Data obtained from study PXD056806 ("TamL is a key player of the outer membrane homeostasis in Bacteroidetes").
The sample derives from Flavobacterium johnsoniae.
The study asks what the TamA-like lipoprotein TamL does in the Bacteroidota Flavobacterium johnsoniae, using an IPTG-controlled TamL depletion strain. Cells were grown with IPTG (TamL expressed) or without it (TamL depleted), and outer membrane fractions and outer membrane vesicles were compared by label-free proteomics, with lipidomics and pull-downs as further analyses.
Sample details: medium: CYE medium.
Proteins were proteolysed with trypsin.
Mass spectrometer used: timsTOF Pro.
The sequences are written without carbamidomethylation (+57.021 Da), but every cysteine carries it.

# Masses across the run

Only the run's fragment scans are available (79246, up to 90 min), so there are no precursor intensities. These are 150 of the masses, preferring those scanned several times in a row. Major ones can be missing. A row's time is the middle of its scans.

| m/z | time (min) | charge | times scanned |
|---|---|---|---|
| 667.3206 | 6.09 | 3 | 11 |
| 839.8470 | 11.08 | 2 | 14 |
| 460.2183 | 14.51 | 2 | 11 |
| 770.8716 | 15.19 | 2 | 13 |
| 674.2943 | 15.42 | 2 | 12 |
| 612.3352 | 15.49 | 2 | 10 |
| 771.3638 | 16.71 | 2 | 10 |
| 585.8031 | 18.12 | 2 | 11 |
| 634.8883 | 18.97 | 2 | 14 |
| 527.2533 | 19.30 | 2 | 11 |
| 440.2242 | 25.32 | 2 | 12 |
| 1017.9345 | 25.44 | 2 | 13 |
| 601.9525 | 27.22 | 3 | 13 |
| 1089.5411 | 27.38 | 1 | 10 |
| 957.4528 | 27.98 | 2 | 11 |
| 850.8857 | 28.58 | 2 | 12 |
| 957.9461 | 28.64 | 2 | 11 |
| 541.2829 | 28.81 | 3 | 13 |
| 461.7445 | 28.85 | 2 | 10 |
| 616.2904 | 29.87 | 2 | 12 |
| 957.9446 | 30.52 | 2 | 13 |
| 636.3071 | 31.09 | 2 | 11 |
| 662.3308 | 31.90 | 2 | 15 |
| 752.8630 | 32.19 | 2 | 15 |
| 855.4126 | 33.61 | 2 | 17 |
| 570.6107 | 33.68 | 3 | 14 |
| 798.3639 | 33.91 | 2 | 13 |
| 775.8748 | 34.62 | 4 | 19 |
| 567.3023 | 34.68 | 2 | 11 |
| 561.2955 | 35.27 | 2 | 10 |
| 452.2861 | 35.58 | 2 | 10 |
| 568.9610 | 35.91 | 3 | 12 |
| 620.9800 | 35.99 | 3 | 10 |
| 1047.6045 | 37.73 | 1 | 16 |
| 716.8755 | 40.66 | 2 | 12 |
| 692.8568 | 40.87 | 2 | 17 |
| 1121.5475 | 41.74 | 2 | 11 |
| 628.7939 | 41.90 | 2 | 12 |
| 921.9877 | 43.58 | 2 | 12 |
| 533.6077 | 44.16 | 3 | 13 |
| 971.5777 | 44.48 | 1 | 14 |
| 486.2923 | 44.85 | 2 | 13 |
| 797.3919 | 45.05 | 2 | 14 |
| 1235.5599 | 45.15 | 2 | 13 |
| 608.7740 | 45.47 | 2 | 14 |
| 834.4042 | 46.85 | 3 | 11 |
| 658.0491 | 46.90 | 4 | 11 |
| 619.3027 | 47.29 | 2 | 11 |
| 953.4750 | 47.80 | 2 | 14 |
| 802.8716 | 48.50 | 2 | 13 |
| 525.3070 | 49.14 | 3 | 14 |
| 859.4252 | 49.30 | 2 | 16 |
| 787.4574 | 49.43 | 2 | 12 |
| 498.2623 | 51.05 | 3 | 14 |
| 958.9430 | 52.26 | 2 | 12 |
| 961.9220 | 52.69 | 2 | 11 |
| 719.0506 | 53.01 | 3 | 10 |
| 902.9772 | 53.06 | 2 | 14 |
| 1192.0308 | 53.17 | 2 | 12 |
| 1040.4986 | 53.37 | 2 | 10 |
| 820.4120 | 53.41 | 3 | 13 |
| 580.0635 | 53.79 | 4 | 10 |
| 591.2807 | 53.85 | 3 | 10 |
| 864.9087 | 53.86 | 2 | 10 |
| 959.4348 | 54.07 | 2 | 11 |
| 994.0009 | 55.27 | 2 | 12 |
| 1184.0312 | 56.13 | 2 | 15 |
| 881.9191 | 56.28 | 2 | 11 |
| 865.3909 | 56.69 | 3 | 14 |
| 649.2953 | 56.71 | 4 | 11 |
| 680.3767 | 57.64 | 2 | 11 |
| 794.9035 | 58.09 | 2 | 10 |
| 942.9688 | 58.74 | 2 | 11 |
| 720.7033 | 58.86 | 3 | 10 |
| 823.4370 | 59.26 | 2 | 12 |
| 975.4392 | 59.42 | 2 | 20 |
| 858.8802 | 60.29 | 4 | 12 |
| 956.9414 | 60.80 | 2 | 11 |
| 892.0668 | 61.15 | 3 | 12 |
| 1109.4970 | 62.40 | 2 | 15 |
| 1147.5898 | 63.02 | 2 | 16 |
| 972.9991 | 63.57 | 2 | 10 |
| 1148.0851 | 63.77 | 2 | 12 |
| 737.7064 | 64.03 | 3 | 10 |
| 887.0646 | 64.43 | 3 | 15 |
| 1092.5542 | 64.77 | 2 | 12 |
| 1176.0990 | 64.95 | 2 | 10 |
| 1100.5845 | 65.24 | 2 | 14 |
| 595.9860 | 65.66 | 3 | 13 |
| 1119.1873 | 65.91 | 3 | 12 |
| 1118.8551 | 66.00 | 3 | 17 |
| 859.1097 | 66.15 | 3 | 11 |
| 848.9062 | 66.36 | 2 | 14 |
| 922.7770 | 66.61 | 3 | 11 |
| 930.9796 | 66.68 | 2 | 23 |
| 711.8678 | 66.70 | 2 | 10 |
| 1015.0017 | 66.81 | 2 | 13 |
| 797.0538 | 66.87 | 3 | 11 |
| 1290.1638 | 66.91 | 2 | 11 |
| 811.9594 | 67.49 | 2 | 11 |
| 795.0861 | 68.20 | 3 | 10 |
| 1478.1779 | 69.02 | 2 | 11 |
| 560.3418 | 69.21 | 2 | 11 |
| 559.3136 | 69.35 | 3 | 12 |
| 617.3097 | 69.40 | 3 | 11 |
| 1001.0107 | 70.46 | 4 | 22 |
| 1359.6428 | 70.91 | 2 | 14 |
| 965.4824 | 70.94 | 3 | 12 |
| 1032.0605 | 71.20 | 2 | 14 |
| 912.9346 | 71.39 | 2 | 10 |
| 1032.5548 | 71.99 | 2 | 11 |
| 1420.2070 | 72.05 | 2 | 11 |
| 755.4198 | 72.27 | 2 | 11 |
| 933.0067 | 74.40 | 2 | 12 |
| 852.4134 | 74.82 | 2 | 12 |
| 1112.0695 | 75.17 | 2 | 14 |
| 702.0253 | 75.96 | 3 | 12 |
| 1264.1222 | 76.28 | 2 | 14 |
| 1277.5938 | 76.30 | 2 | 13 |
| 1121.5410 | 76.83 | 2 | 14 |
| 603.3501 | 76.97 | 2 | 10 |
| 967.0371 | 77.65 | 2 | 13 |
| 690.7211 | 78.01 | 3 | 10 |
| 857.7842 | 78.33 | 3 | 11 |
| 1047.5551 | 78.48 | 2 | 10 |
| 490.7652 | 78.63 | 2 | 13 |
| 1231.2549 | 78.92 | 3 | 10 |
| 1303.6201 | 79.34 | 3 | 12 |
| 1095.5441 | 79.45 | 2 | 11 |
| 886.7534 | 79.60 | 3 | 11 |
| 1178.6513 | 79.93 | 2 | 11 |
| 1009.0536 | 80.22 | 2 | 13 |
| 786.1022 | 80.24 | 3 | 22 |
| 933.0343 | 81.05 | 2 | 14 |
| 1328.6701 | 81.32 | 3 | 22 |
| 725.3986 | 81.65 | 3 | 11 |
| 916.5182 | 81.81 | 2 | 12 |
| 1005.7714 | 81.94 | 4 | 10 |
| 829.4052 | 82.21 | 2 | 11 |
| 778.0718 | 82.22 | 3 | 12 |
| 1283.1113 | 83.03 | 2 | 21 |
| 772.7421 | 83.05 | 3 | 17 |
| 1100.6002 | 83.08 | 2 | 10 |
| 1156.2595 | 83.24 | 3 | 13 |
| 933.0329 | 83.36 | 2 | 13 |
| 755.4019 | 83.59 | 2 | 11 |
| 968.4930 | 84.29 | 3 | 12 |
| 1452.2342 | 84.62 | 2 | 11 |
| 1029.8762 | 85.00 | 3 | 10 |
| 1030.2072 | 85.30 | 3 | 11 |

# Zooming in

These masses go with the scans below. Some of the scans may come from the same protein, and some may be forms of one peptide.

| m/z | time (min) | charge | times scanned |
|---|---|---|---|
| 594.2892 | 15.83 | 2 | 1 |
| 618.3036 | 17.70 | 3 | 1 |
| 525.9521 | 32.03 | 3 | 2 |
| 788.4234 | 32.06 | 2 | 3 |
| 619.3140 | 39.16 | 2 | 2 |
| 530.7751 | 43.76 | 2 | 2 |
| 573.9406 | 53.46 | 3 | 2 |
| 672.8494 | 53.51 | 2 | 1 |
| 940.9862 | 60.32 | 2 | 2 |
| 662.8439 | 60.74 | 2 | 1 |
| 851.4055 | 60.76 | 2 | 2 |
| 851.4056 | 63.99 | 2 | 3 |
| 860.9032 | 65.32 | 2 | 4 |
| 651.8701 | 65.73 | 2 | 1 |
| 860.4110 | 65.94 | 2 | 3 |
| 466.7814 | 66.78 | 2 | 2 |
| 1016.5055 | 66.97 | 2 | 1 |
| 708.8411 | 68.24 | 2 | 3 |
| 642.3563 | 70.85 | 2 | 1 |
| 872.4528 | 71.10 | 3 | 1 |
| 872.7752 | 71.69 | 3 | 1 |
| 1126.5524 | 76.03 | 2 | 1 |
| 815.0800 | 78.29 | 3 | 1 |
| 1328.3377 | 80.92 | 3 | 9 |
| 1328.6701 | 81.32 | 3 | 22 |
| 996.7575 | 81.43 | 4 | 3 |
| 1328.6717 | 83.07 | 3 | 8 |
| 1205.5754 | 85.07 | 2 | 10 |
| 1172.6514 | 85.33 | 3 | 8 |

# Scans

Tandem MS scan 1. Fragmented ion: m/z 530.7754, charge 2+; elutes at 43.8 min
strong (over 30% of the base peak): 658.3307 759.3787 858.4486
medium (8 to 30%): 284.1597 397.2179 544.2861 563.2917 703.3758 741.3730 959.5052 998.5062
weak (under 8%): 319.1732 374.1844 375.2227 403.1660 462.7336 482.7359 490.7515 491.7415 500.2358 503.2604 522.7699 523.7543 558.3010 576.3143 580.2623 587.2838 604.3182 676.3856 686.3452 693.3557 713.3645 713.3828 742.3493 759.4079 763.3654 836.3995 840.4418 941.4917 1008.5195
Fragment assignments:
- y4, 397.2179
- y5, 544.2861
- y6, 658.3307
- y7, 759.3787
- y8, 858.4486
- y9, 959.5052
- y7-H2O, 741.3730
- y7-NH3, 742.3493
- y8-H2O, 840.4418
- y9-H2O, 941.4917
- b3-H2O, 284.1597
- b5-NH3, 500.2358
Matches:
#1 TTVTNFGLAH | 99%
Protein: Uncharacterized protein (Fjoh_3442, A5FEB7)

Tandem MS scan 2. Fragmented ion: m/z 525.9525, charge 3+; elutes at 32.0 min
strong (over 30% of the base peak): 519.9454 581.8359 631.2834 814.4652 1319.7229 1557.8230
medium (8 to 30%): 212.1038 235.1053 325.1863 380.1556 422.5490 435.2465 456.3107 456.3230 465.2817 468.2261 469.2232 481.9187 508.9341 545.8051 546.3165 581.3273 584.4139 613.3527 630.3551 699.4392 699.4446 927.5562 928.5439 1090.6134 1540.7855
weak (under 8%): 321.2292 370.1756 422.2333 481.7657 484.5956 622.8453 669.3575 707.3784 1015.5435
Fragment assignments:
- y4, 456.3230
- y5, 584.4139
- y6, 699.4392
- y7, 814.4652
- y8, 927.5562
- y9, 1090.6134
- y9++, 545.8051
- y10++, 581.3273
- y12, 1319.7229
- y11-H2O++, 622.8453
- b5-H2O, 468.2261
- b6-H2O, 631.2834
- precursor-H2O+++, 519.9454
- AY internal, 235.1053
Matches:
#1 QQGTAYIDDKPIVK | 99%
Protein: Beta-hydroxyacyl-(Acyl-carrier-protein) dehydratase, FabA/FabZ (Fjoh_4689, A5FAT7)

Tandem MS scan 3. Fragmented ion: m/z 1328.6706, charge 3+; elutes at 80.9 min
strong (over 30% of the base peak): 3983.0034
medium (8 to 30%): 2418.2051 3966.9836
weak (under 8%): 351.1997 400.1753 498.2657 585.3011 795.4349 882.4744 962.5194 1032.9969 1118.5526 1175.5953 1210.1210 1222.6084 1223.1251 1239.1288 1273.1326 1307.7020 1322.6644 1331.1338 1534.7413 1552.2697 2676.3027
Fragment assignments:
- y3, 351.1997
- y4, 498.2657
- y5, 585.3011
- y7, 795.4349
- y8, 882.4744
- y12, 1307.7020
- b23, 2418.2051
- b26, 2676.3027
- b25-NH3++, 1273.1326
- precursor-NH3+++, 1322.6644
- precursor, 3983.0034
Matches:
#1 TTVTNFGLAHVANVDPFYNTALAGSNPNLTSPLSFGFK isolated at M+1 | 25%
#2 TTVTNFGLAHVANVDPFYNTALAGSN(deam)PNLTSPLSFGFK | 20%
#3 TTVTNFGLAHVANVDPFYN(deam)TALAGSNPNLTSPLSFGFK | 10%
Protein: Uncharacterized protein (Fjoh_3442, A5FEB7), if the peptide is right

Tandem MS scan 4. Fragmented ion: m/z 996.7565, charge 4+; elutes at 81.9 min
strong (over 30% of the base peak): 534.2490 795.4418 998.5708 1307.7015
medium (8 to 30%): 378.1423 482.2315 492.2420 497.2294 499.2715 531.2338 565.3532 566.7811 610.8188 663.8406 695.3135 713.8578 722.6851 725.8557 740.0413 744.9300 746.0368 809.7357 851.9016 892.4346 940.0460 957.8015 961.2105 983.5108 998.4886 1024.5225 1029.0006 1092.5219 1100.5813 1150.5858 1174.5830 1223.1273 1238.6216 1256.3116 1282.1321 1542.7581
Fragment assignments:
- y7, 795.4418
- y9, 983.5108
- y12, 1307.7015
- b13++, 663.8406
- b10-H2O, 1024.5225
- b30-NH3++, 1542.7581
Matches:
#1 TTVTNFGLAHVANVDPFYNTALAGSNPNLTSPLSFGFK isolated at M+1 | 35%
#2 TTVTNFGLAHVANVDPFYN(deam)TALAGSNPNLTSPLSFGFK | 10%
#3 TTVTNFGLAHVAN(deam)VDPFYNTALAGSNPNLTSPLSFGFK | 5%
Protein: Uncharacterized protein (Fjoh_3442, A5FEB7), if the peptide is right

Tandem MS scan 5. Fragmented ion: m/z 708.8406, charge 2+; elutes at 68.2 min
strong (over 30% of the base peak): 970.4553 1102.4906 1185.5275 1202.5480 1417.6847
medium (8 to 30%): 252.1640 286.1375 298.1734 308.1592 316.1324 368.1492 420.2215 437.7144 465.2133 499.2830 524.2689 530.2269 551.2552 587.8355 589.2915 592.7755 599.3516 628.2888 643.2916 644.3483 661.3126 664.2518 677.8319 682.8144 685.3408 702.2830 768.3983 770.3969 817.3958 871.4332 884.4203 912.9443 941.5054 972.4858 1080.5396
Fragment assignments:
- y4, 524.2689
- y6, 768.3983
- y8, 970.4553
- y9++, 551.2552
- y10, 1202.5480
- y10-NH3, 1185.5275
- y10-H2O++, 592.7755
- y11-H2O++, 643.2916
- b3-H2O, 298.1734
Matches:
#1 LTTMSDLMFETK | 90%
Protein: Glutamate dehydrogenase (SAMN05444388_109105, A0A1M5S2S7)

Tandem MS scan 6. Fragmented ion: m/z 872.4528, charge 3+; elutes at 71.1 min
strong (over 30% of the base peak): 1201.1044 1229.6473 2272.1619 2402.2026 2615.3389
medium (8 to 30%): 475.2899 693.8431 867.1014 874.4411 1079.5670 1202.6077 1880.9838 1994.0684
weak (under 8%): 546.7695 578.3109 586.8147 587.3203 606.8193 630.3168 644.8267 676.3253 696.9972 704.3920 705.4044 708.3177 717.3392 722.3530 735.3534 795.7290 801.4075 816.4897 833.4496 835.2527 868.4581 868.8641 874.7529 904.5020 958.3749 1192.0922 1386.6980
Fragment assignments:
- y4, 475.2899
- y6, 704.3920
- y8, 904.5020
- y11++, 586.8147
- y12, 1229.6473
- y16++, 833.4496
- y18, 1880.9838
- y19, 1994.0684
- y21, 2272.1619
- y22++, 1201.1044
- b6, 735.3534
- b12, 1386.6980
- b12++, 693.8431
- b13++, 722.3530
- y11-NH3++, 578.3109
- y12-NH3++, 606.8193
- y22-H2O++, 1192.0922
- b6-H2O, 717.3392
- precursor, 2615.3389
- y11++ isotope, 587.3203
Matches:
#1 TLEDYISQSHLVGPNGSLTQQISK | 90%
Protein: Replication-associated recombination protein A (SAMN05444388_103400, A0A1M5LAJ1)

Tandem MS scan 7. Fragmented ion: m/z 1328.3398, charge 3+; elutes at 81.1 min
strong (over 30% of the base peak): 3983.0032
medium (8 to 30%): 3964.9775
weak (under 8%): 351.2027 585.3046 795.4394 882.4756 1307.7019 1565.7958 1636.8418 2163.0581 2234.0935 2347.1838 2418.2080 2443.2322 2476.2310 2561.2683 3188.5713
Fragment assignments:
- y3, 351.2027
- y5, 585.3046
- y7, 795.4394
- y8, 882.4756
- y12, 1307.7019
- y15, 1565.7958
- y16, 1636.8418
- y23, 2443.2322
- b20, 2163.0581
- b21, 2234.0935
- b22, 2347.1838
- b23, 2418.2080
- b31, 3188.5713
- precursor, 3983.0032
Matches:
#1 TTVTNFGLAHVANVDPFYNTALAGSNPNLTSPLSFGFK | 90%
Protein: Uncharacterized protein (Fjoh_3442, A5FEB7)

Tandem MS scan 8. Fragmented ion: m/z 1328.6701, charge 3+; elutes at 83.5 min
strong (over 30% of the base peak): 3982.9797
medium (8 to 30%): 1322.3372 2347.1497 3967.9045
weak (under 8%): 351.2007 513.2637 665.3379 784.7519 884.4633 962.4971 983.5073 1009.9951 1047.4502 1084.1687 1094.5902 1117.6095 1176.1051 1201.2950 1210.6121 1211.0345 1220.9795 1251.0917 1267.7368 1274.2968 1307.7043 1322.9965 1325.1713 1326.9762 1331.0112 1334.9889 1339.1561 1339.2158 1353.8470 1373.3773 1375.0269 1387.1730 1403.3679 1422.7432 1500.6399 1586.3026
Fragment assignments:
- y3, 351.2007
- y9, 983.5073
- y12, 1307.7043
- b22, 2347.1497
- b27++, 1387.1730
- y20-NH3++, 1009.9951
- precursor-H2O+++, 1322.3372
- precursor, 3982.9797
Matches:
#1 TTVTNFGLAHVANVDPFYNTALAGSNPNLTSPLSFGFK isolated at M+1 | 30%
#2 TTVTNFGLAHVANVDPFYNTALAGSN(deam)PNLTSPLSFGFK | 15%
The extra dalton could be deamidation or an isotope peak.
Protein: Uncharacterized protein (Fjoh_3442, A5FEB7), if the peptide is right

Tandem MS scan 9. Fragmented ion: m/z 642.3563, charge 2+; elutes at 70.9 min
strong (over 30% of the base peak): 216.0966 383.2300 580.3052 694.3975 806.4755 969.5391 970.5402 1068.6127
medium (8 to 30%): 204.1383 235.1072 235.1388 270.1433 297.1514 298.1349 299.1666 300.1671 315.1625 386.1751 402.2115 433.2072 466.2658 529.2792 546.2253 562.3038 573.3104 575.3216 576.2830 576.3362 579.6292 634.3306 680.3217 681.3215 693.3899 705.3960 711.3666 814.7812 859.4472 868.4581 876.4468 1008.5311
Fragment assignments:
- y4, 466.2658
- y5, 580.3052
- y6, 693.3899
- y7, 806.4755
- y8, 969.5391
- y9, 1068.6127
- b2, 216.0966
- b3, 315.1625
- y5-H2O, 562.3038
- b3-H2O, 297.1514
- b3-NH3, 298.1349
- b5-H2O, 573.3104
- y8 isotope, 970.5402
Matches:
#1 SQVYILNAFTK | 99%
Protein: Replication-associated recombination protein A (SAMN05444388_103400, A0A1M5LAJ1)

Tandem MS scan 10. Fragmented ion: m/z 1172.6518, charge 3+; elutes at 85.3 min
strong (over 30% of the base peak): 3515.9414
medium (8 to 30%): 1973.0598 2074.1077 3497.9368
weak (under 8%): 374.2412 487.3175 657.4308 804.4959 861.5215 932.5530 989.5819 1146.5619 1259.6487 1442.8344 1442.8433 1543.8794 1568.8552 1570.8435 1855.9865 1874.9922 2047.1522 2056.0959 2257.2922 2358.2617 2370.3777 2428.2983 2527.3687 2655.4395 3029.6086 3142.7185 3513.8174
Fragment assignments:
- y3, 374.2412
- y4, 487.3175
- y6, 657.4308
- y7, 804.4959
- y8, 861.5215
- y9, 932.5530
- y10, 989.5819
- y15, 1442.8344
- y16, 1543.8794
- y21, 2047.1522
- y23, 2257.2922
- y24, 2370.3777
- b11, 1146.5619
- b12, 1259.6487
- b15, 1568.8552
- b19, 1973.0598
- b20, 2074.1077
- b24, 2428.2983
- b25, 2527.3687
- b27, 2655.4395
- b31, 3029.6086
- b32, 3142.7185
- b18-H2O, 1855.9865
- b20-H2O, 2056.0959
- precursor, 3515.9414
Matches:
#1 TADEKNTSLSVLPIVGTFVTPSVAVGAGFGLINIK | 90%
Protein: Uncharacterized protein (Fjoh_3442, A5FEB7)

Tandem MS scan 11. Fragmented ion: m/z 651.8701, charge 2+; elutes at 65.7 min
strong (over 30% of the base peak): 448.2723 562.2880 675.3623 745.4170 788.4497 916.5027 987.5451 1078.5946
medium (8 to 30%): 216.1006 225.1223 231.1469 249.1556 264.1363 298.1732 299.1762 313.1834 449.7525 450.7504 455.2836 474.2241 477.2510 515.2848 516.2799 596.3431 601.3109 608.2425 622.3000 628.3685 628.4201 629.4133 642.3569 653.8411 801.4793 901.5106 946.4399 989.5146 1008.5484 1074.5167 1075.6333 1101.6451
Fragment assignments:
- y5, 562.2880
- y6, 675.3623
- y7, 788.4497
- y8, 916.5027
- y9, 987.5451
- b5, 515.2848
- b6, 628.3685
- y4-NH3, 474.2241
- y8-H2O++, 449.7525
- b3-H2O, 298.1732
Matches:
#1 TTLAQIIAQESK | 90%
Protein: Replication-associated recombination protein A (SAMN05444388_103400, A0A1M5LAJ1)

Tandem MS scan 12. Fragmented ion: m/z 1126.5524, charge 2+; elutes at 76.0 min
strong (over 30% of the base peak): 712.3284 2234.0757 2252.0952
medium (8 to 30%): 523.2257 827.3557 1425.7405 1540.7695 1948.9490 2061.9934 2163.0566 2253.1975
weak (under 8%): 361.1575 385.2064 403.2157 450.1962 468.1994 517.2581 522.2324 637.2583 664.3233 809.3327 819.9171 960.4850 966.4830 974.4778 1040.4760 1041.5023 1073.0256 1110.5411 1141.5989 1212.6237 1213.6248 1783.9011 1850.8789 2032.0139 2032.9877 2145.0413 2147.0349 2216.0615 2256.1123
Fragment assignments:
- y6, 712.3284
- y7, 827.3557
- y9, 1040.4760
- b4, 403.2157
- b5, 517.2581
- b6, 664.3233
- b11, 1141.5989
- b12, 1212.6237
- b14, 1425.7405
- b15, 1540.7695
- b18++, 974.4778
- b19, 2061.9934
- b20, 2163.0566
- y4-H2O, 450.1962
- y7-H2O, 809.3327
- y19-H2O, 2032.0139
- y19-NH3, 2032.9877
- b4-H2O, 385.2064
- b20-H2O, 2145.0413
- b20-H2O++, 1073.0256
- precursor, 2252.0952
- PFYN internal, 522.2324
- b12 isotope, 1213.6248
Matches:
#1 TTVTNFGLAHVANVDPFYNTA | 99%
Protein: Uncharacterized protein (Fjoh_3442, A5FEB7)

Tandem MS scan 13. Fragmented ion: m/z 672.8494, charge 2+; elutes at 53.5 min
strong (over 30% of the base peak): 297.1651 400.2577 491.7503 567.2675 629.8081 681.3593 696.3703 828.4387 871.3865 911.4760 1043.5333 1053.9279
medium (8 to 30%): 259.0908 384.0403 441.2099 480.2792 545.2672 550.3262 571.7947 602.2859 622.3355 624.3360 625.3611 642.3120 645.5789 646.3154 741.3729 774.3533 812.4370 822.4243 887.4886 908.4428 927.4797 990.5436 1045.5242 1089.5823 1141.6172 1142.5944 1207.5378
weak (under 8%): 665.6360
Relative to scan 1, this peptide measures about 284.15 Da heavier. Shifted by that mass: that scan's y4 to 681.3593 (y7 here), y5 to 828.4387 (y8 here), y7 to 1043.5333 (y10 here), y8 to 1142.5944 (y11 here).
Fragment assignments:
- y6, 624.3360
- y7, 681.3593
- y8, 828.4387
- y10, 1043.5333
- y11, 1142.5944
- y11++, 571.7947
- y12++, 622.3355
- b11, 1141.6172
- b6-H2O, 646.3154
Matches:
#1 TTVTNFGLAHVAN | 99%
Protein: Uncharacterized protein (Fjoh_3442, A5FEB7)

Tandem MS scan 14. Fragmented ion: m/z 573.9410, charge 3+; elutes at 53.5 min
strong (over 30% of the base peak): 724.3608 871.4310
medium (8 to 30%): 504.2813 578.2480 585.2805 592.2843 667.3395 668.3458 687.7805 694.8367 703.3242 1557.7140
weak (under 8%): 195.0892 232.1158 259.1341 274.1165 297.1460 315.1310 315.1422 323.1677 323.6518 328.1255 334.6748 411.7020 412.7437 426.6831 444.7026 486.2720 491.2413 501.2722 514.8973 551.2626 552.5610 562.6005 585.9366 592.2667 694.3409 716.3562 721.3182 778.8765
Fragment assignments:
- y4, 504.2813
- y5, 667.3395
- y6, 724.3608
- y7, 871.4310
- b3, 315.1422
- b7, 721.3182
- y4-H2O, 486.2720
- y8-H2O++, 491.2413
- y10-H2O++, 585.2805
- y12-H2O++, 694.3409
- y12-NH3++, 694.8367
- b7-H2O, 703.3242
Matches:
#1 GAWFATSQFGYQQTK | 90%
Protein: Uncharacterized protein (Fjoh_3442, A5FEB7)

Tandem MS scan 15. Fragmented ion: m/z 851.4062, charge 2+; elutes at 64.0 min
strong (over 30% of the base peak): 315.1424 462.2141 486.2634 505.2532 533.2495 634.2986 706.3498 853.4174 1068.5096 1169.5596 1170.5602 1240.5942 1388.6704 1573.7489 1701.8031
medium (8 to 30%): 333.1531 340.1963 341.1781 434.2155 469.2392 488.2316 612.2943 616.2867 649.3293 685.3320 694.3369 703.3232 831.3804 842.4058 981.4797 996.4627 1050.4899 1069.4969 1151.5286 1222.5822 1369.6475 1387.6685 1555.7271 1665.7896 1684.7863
Against scan 14, this peptide measures about 18.00 Da lighter. Shared peaks include that scan's b3. Shifted by that mass: scan 14's y5 to 649.3293, y6 to 706.3498, y7 to 853.4174.
Fragment assignments:
- y4, 486.2634
- y5, 649.3293
- y6, 706.3498
- y7, 853.4174
- y8, 981.4797
- y9, 1068.5096
- y10, 1169.5596
- y11, 1240.5942
- y12, 1387.6685
- y12++, 694.3369
- y13, 1573.7489
- b3, 315.1424
- b4, 462.2141
- b5, 533.2495
- b6, 634.2986
- b9, 996.4627
- y3-H2O, 340.1963
- y3-NH3, 341.1781
- y4-NH3, 469.2392
- y9-H2O, 1050.4899
- y10-H2O, 1151.5286
- y11-H2O, 1222.5822
- y11-NH3++, 612.2943
- y12-H2O, 1369.6475
- y12-H2O++, 685.3320
- b6-H2O, 616.2867
- b7-H2O, 703.3232
- b8-H2O, 831.3804
- a4, 434.2155
- a5, 505.2532
- precursor-H2O++, 842.4058
- precursor, 1701.8031
- QFG internal, 333.1531
- y10 isotope, 1170.5602
- y12 isotope, 1388.6704
Matches:
#1 GAWFATSQFGYQQT(-h2o)K | 90%
Protein: Uncharacterized protein (Fjoh_3442, A5FEB7)

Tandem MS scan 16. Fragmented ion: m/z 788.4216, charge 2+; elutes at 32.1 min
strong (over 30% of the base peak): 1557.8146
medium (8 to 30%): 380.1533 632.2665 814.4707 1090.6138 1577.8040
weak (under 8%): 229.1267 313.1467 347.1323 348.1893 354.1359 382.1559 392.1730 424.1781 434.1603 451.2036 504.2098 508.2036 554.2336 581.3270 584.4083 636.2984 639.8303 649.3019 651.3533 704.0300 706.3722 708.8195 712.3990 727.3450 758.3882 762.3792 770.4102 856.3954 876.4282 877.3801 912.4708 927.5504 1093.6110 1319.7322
Same neutral mass as scan 2, in a different charge state and at about the same time. Recurring here: scan 2's y5, y7, y8, y9, y10++ and y12.
Fragment assignments:
- y5, 584.4083
- y7, 814.4707
- y8, 927.5504
- y9, 1090.6138
- y10++, 581.3270
- y12, 1319.7322
- b6, 649.3019
- b7, 762.3792
- y12-H2O++, 651.3533
- b6-NH3, 632.2665
- b13-H2O++, 706.3722
- a2, 229.1267
- AYI internal, 348.1893
Matches:
#1 QQGTAYIDDKPIVK | 90%
Protein: Beta-hydroxyacyl-(Acyl-carrier-protein) dehydratase, FabA/FabZ (Fjoh_4689, A5FAT7)

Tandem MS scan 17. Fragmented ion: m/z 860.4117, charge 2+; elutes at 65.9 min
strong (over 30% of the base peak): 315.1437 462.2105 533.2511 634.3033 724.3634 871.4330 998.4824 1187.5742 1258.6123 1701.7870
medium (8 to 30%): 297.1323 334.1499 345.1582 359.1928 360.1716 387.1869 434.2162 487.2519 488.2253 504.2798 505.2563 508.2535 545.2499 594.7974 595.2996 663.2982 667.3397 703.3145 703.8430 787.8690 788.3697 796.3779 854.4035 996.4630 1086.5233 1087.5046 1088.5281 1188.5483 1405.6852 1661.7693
Same neutral mass as scan 14, in a different charge state, but 12 min later. Recurring here: that scan's b3, y4, y5, y6 and y7.
Fragment assignments:
- y4, 504.2798
- y5, 667.3397
- y6, 724.3634
- y7, 871.4330
- y9, 1086.5233
- y10, 1187.5742
- y11, 1258.6123
- y12, 1405.6852
- y13++, 796.3779
- b3, 315.1437
- b4, 462.2105
- b5, 533.2511
- b6, 634.3033
- b9, 996.4630
- y3-NH3, 359.1928
- y4-NH3, 487.2519
- y7-NH3, 854.4035
- y13-NH3++, 787.8690
- b3-H2O, 297.1323
- b7-H2O, 703.3145
- a4, 434.2162
- a5, 505.2563
Matches:
#1 GAWFATSQFGYQQTK | 99%
Protein: Uncharacterized protein (Fjoh_3442, A5FEB7)

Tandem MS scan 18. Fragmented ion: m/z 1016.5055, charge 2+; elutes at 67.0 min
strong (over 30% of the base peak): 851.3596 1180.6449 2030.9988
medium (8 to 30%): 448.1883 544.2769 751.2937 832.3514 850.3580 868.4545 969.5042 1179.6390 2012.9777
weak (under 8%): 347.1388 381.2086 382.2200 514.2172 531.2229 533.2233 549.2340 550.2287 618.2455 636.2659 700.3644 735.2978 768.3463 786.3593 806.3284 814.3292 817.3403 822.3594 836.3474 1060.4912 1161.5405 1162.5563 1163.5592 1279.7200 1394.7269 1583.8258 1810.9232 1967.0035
Fragment assignments: no ion series assigned
Matches: not identified
Seems to contain ions of: M(ox)AQTTSDVPITPAGVYSFK (2+, m/z 1015.00): b3 347.1388, b4 448.1883, y4 544.2769, b5 549.2340, b6 636.2659, y6 700.3644, b7 751.2937, b8 850.3580, y8 868.4545, y9 969.5042, b10 1060.4912, b11 1161.5405, y11 1179.6390, y17 1810.9232

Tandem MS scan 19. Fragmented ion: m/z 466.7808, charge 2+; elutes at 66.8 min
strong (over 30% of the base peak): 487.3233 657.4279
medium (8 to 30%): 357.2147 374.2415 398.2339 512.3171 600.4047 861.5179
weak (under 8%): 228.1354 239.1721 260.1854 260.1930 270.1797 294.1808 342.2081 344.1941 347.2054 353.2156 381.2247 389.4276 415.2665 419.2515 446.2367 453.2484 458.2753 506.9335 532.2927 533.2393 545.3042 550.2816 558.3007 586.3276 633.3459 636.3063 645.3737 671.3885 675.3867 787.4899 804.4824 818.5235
Relative to scan 10, the neutral mass is about 2583.39 Da lighter. Shared peaks include scan 10's y3, y4, y6, y7 and y8.
Fragment assignments:
- y2, 260.1930
- y3, 374.2415
- y4, 487.3233
- y5, 600.4047
- y6, 657.4279
- y7, 804.4824
- y8, 861.5179
- b5, 446.2367
- y3-NH3, 357.2147
- precursor-NH3++, 458.2753
- IN internal, 228.1354
Matches:
#1 AGFGLINIK | 99%
Protein: Uncharacterized protein (Fjoh_3442, A5FEB7)

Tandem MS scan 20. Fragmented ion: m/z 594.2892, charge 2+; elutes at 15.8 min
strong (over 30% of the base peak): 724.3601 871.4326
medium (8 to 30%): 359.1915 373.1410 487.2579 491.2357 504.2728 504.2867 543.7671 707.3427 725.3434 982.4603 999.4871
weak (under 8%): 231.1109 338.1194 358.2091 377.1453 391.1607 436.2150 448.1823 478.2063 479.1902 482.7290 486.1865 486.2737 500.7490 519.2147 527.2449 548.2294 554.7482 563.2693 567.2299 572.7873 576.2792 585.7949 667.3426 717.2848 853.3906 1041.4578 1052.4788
Relative to scan 14, the neutral mass is about 532.24 Da lighter. Recurring here: scan 14's y4, y5, y6 and y7.
Fragment assignments:
- y4, 504.2728
- y5, 667.3426
- y6, 724.3601
- y7, 871.4326
- y7++, 436.2150
- y8, 999.4871
- y9++, 543.7671
- b9, 1041.4578
- y3-H2O, 358.2091
- y3-NH3, 359.1915
- y4-H2O, 486.2737
- y4-NH3, 487.2579
- y6-NH3, 707.3427
- y8-NH3, 982.4603
- y8-H2O++, 491.2357
Matches:
#1 TSQFGYQQTK | 99%
Protein: Uncharacterized protein (Fjoh_3442, A5FEB7)

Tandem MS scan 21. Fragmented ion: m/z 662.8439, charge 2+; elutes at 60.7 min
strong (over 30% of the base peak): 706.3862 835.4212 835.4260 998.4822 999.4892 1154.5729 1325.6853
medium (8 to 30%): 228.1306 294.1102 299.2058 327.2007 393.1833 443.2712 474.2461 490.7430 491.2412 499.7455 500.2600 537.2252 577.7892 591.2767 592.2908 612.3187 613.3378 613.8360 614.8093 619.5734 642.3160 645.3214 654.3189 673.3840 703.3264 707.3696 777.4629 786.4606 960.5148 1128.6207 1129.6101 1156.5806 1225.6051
Fragment assignments:
- y6, 706.3862
- y7, 835.4212
- y8, 998.4822
- y8++, 499.7455
- y10, 1154.5729
- y10++, 577.7892
- y11, 1225.6051
- b3, 228.1306
- b4, 327.2007
- y8-H2O++, 490.7430
- a4, 299.2058
Matches:
#1 VAGVYEIDTVMK | 99%
Protein: 3-hydroxybutyryl-CoA dehydrogenase (SAMN05444388_104130, A0A1M5MD39)

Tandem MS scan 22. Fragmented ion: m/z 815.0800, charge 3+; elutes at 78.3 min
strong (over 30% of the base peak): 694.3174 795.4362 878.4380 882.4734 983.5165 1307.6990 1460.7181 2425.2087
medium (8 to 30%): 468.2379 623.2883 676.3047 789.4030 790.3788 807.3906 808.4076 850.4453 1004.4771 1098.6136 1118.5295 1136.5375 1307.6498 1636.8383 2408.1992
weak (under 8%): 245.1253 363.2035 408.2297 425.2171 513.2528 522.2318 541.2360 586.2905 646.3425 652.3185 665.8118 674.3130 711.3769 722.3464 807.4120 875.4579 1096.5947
Relative to scan 7, the neutral mass is about 1539.78 Da lighter. The peaks in common include scan 7's y7, y8, y12 and y16. Shifted by that mass: scan 7's b20 to 623.2883 (b5 here), b21 to 694.3174 (b6 here), b22 to 807.4120 (b7 here), b23 to 878.4380 (b8 here).
Fragment assignments:
- y7, 795.4362
- y8, 882.4734
- y9, 983.5165
- y10, 1096.5947
- y12, 1307.6990
- y13++, 711.3769
- y16, 1636.8383
- y17++, 875.4579
- b2, 245.1253
- b4, 522.2318
- b5, 623.2883
- b6, 694.3174
- b7, 807.4120
- b8, 878.4380
- b11, 1136.5375
- b14, 1460.7181
- b6-H2O, 676.3047
- b7-H2O, 789.4030
- b7-NH3, 790.3788
- b10-H2O, 1004.4771
- b11-H2O, 1118.5295
- a8, 850.4453
Matches:
#1 PFYNTALAGSNPNLTSPLSFGFK | 99%
Protein: Uncharacterized protein (Fjoh_3442, A5FEB7)

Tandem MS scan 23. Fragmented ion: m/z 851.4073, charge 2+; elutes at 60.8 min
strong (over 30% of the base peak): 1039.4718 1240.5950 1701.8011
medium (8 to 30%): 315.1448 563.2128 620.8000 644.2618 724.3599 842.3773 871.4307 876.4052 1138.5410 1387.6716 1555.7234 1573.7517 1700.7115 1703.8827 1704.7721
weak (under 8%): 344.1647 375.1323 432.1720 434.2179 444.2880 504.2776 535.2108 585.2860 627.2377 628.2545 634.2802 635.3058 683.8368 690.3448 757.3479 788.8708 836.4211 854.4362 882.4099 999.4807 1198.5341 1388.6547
Same precursor as scan 15, but 3 min earlier. A modification may sit on another residue here, which would move the fragments between the two sites. Recurring here: scan 15's b3, y11, y12 and y13.
Fragment assignments:
- y4, 504.2776
- y6, 724.3599
- y7, 871.4307
- y8, 999.4807
- y10++, 585.2860
- y11, 1240.5950
- y11++, 620.8000
- y12, 1387.6716
- y13, 1573.7517
- b3, 315.1448
- b11, 1198.5341
- b14, 1555.7234
- precursor, 1701.8011
Matches:
#1 GAWFAT(-h2o)SQFGYQQTK | 60%
#2 GAWFATS(-h2o)QFGYQQTK | 30%
These differ only in where the modification sits.
Protein: Uncharacterized protein (Fjoh_3442, A5FEB7)

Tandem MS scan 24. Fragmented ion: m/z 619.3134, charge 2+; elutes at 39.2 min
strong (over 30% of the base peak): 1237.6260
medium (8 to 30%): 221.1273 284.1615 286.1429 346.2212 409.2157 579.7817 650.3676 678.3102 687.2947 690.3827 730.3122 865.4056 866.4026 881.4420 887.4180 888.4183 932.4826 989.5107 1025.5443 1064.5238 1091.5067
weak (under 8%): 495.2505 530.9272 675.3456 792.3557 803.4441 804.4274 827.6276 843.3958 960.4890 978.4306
Fragment assignments:
- y5, 675.3456
- y6, 803.4441
- y7, 932.4826
- y8, 989.5107
- y8++, 495.2505
- b6, 678.3102
- b7, 792.3557
- b8, 978.4306
- b9, 1091.5067
- a2, 221.1273
- precursor, 1237.6260
Matches:
#1 TFGEKDNWLK | 99%
Protein: Beta-hydroxyacyl-(Acyl-carrier-protein) dehydratase, FabA/FabZ (Fjoh_4689, A5FAT7)

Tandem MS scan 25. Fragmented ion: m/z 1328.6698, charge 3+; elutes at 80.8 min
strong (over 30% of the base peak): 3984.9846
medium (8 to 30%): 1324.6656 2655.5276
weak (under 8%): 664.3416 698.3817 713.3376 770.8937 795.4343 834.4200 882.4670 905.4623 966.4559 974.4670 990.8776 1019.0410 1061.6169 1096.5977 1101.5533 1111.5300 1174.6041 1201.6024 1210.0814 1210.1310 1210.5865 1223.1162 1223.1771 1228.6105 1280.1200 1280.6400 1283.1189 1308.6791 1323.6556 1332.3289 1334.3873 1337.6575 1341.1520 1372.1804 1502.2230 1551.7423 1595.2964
Compared with scan 7, this peptide measures about 0.99 Da heavier. Recurring here: that scan's y7 and y8. Moved by the same mass: scan 7's y12 to 1308.6791.
Fragment assignments:
- y6, 698.3817
- y7, 795.4343
- y8, 882.4670
- y10, 1096.5977
- y12, 1308.6791
- y24++, 1280.1200
- b6, 664.3416
- b8, 834.4200
- b9, 905.4623
- b15++, 770.8937
- b18++, 974.4670
- b30++, 1551.7423
- b31++, 1595.2964
Matches:
#1 TTVTNFGLAHVANVDPFYNTALAGSNPN(deam)LTSPLSFGFK | 70%
#2 TTVTNFGLAHVANVDPFYN(deam)TALAGSNPNLTSPLSFGFK | 10%
These differ only in where the modification sits.
Protein: Uncharacterized protein (Fjoh_3442, A5FEB7)

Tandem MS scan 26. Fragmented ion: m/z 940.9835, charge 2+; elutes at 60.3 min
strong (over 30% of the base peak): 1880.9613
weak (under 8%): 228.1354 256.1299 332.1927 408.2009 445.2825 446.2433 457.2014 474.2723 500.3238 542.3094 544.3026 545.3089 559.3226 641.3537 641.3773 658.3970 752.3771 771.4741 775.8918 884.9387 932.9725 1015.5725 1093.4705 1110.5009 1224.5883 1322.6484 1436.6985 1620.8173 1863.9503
Fragment assignments:
- y4, 408.2009
- y7, 752.3771
- y10, 1110.5009
- y12, 1322.6484
- y13, 1436.6985
- y15, 1620.8173
- b3, 332.1927
- b4, 445.2825
- b5, 559.3226
- b6, 658.3970
- b7, 771.4741
- y10-NH3, 1093.4705
- b6-NH3, 641.3773
- precursor, 1880.9613
- FALN internal, 446.2433
Matches:
#1 LFALNVINEDKSESSSK | 99%
Protein: Sodium/hydrogen exchanger (Fjoh_3830, A5FD70)

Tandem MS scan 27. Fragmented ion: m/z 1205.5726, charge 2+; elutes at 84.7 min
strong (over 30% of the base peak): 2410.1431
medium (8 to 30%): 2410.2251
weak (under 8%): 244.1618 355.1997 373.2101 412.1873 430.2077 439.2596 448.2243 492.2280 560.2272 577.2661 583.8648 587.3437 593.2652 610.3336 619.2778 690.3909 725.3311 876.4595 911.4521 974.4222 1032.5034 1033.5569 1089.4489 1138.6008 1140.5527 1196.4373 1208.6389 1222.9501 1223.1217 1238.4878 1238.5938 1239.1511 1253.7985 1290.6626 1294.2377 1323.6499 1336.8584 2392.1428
Fragment assignments:
- y2, 244.1618
- y3, 373.2101
- y5, 587.3437
- y8, 876.4595
- y11, 1208.6389
- b4, 448.2243
- b5, 577.2661
- b8, 974.4222
- b9, 1089.4489
- y3-H2O, 355.1997
- b4-H2O, 430.2077
- b5-NH3, 560.2272
- precursor, 2410.1431
Matches:
#1 NFSVEFSYDLANFTSTTLEPK | 75%
#2 NFSVEFSYDLANFTSTTIEPK | 15%
These differ only by I and L, which have the same mass.
Protein: Uncharacterized protein (Fjoh_3442, A5FEB7)

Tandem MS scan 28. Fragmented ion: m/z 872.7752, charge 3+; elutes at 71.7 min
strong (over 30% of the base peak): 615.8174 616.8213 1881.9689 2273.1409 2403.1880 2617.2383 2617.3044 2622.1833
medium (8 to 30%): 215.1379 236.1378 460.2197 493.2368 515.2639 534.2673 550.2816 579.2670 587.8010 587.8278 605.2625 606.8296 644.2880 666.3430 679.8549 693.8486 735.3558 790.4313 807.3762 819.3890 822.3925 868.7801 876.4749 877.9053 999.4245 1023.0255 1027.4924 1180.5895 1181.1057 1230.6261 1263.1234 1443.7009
Fragment assignments:
- y12, 1230.6261
- y12++, 615.8174
- y15++, 790.4313
- y18, 1881.9689
- y21, 2273.1409
- b2, 215.1379
- b6, 735.3558
- b7, 822.3925
- b12++, 693.8486
- b13, 1443.7009
- b10-NH3++, 579.2670
- b15-H2O++, 819.3890
Matches:
#1 TLEDYISQSHLVGPN(deam)GSLTQQISK | 20%
#2 TLEDYISQSHLVGPNGSLTQ(deam)QISK | 5%
#3 TLEDYISQSHLVGPNGSLTQQ(deam)ISK | 5%
These differ only in where the modification sits.
Protein: Replication-associated recombination protein A (SAMN05444388_103400, A0A1M5LAJ1), if the peptide is right

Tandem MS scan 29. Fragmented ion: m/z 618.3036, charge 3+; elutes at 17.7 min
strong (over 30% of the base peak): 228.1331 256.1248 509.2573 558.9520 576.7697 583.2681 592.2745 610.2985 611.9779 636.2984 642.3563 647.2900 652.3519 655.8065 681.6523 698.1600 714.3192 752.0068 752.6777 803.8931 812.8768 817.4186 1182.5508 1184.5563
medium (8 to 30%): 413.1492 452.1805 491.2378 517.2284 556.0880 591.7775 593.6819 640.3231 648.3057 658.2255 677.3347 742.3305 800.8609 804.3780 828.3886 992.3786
Fragment assignments: no ion series assigned
Matches: unassigned

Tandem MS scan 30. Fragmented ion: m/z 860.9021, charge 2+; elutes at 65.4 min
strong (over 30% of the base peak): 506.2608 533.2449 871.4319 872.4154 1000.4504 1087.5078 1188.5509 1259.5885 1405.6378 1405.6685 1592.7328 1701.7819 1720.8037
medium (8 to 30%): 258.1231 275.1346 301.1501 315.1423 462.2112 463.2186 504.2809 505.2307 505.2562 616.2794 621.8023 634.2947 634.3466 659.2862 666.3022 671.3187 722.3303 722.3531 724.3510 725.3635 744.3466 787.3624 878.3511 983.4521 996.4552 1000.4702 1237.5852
Fragment assignments:
- y4, 505.2562
- y7, 872.4154
- y8, 1000.4702
- y9, 1087.5078
- y10, 1188.5509
- y11, 1259.5885
- y13, 1592.7328
- b3, 315.1423
- b4, 462.2112
- b5, 533.2449
- b6, 634.2947
- b9, 996.4552
- y8-NH3, 983.4521
- b6-H2O, 616.2794
- AW internal, 258.1231
Matches:
#1 GAWFATSQFGYQQ(deam)TK | 50%
#2 GAWFATSQFGYQ(deam)QTK | 45%
These differ only in where the modification sits.
Protein: Uncharacterized protein (Fjoh_3442, A5FEB7)

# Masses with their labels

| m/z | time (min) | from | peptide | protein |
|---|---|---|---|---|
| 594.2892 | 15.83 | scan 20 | TSQFGYQQTK | Uncharacterized protein (A5FEB7) |
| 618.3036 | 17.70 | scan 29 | unassigned | - |
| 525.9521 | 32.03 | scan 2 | QQGTAYIDDKPIVK | Beta-hydroxyacyl-(Acyl-carrier-protein) dehydratase, FabA/FabZ (A5FAT7) |
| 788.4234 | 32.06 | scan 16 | QQGTAYIDDKPIVK | Beta-hydroxyacyl-(Acyl-carrier-protein) dehydratase, FabA/FabZ (A5FAT7) |
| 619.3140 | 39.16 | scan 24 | TFGEKDNWLK | Beta-hydroxyacyl-(Acyl-carrier-protein) dehydratase, FabA/FabZ (A5FAT7) |
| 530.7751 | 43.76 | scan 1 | TTVTNFGLAH | Uncharacterized protein (A5FEB7) |
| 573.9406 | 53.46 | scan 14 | GAWFATSQFGYQQTK | Uncharacterized protein (A5FEB7) |
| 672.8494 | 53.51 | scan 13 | TTVTNFGLAHVAN | Uncharacterized protein (A5FEB7) |
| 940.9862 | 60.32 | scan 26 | LFALNVINEDKSESSSK | Sodium/hydrogen exchanger (A5FD70) |
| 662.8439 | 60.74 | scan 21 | VAGVYEIDTVMK | 3-hydroxybutyryl-CoA dehydrogenase (A0A1M5MD39) |
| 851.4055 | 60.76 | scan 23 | GAWFAT(-h2o)SQFGYQQTK (site uncertain) | Uncharacterized protein (A5FEB7) |
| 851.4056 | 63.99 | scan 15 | GAWFATSQFGYQQT(-h2o)K | Uncharacterized protein (A5FEB7) |
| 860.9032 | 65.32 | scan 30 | GAWFATSQFGYQQ(deam)TK (site uncertain) | Uncharacterized protein (A5FEB7) |
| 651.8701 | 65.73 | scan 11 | TTLAQIIAQESK | Replication-associated recombination protein A (A0A1M5LAJ1) |
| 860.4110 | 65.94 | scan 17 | GAWFATSQFGYQQTK | Uncharacterized protein (A5FEB7) |
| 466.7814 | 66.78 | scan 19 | AGFGLINIK | Uncharacterized protein (A5FEB7) |
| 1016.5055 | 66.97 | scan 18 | unassigned | - |
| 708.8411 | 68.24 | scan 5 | LTTMSDLMFETK | Glutamate dehydrogenase (A0A1M5S2S7) |
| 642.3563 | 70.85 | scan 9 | SQVYILNAFTK | Replication-associated recombination protein A (A0A1M5LAJ1) |
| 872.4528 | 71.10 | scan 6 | TLEDYISQSHLVGPNGSLTQQISK | Replication-associated recombination protein A (A0A1M5LAJ1) |
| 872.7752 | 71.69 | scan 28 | TLEDYISQSHLVGPN(deam)GSLTQQISK (only a guess) | Replication-associated recombination protein A (A0A1M5LAJ1), if the peptide is right |
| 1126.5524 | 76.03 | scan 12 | TTVTNFGLAHVANVDPFYNTA | Uncharacterized protein (A5FEB7) |
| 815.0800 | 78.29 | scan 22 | PFYNTALAGSNPNLTSPLSFGFK | Uncharacterized protein (A5FEB7) |
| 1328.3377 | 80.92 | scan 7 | TTVTNFGLAHVANVDPFYNTALAGSNPNLTSPLSFGFK | Uncharacterized protein (A5FEB7) |
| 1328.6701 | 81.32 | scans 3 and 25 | TTVTNFGLAHVANVDPFYNTALAGSNPN(deam)LTSPLSFGFK (site uncertain) | Uncharacterized protein (A5FEB7) |
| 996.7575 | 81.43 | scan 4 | TTVTNFGLAHVANVDPFYNTALAGSNPNLTSPLSFGFK isolated at M+1 (only a guess) | Uncharacterized protein (A5FEB7), if the peptide is right |
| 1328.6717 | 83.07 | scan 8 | TTVTNFGLAHVANVDPFYNTALAGSNPNLTSPLSFGFK isolated at M+1 (only a guess) | Uncharacterized protein (A5FEB7), if the peptide is right |
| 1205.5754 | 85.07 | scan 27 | NFSVEFSYDLANFTSTTLEPK (I or L uncertain) | Uncharacterized protein (A5FEB7) |
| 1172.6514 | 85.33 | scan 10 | TADEKNTSLSVLPIVGTFVTPSVAVGAGFGLINIK | Uncharacterized protein (A5FEB7) |

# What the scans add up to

- Scans 1, 7, 10, 12, 13, 14, 15, 17, 19, 20, 22, 23, 25, 27 and 30: 10 peptides of Uncharacterized protein (Fjoh_3442, A5FEB7). These scans cover residues 28-77, 147-167 and 172-209 of its 212 residues. Scans 3, 4 and 8 may belong here too.
- Scans 2, 16 and 24: 2 peptides of Beta-hydroxyacyl-(Acyl-carrier-protein) dehydratase, FabA/FabZ (Fjoh_4689, A5FAT7). These scans cover residues 34-43 and 115-128 of its 137 residues.
- Scans 6, 9 and 11: 3 peptides of Replication-associated recombination protein A (SAMN05444388_103400, A0A1M5LAJ1). These scans cover residues 13-36, 53-64 and 148-158 of its 425 residues. Scan 28 may belong here too.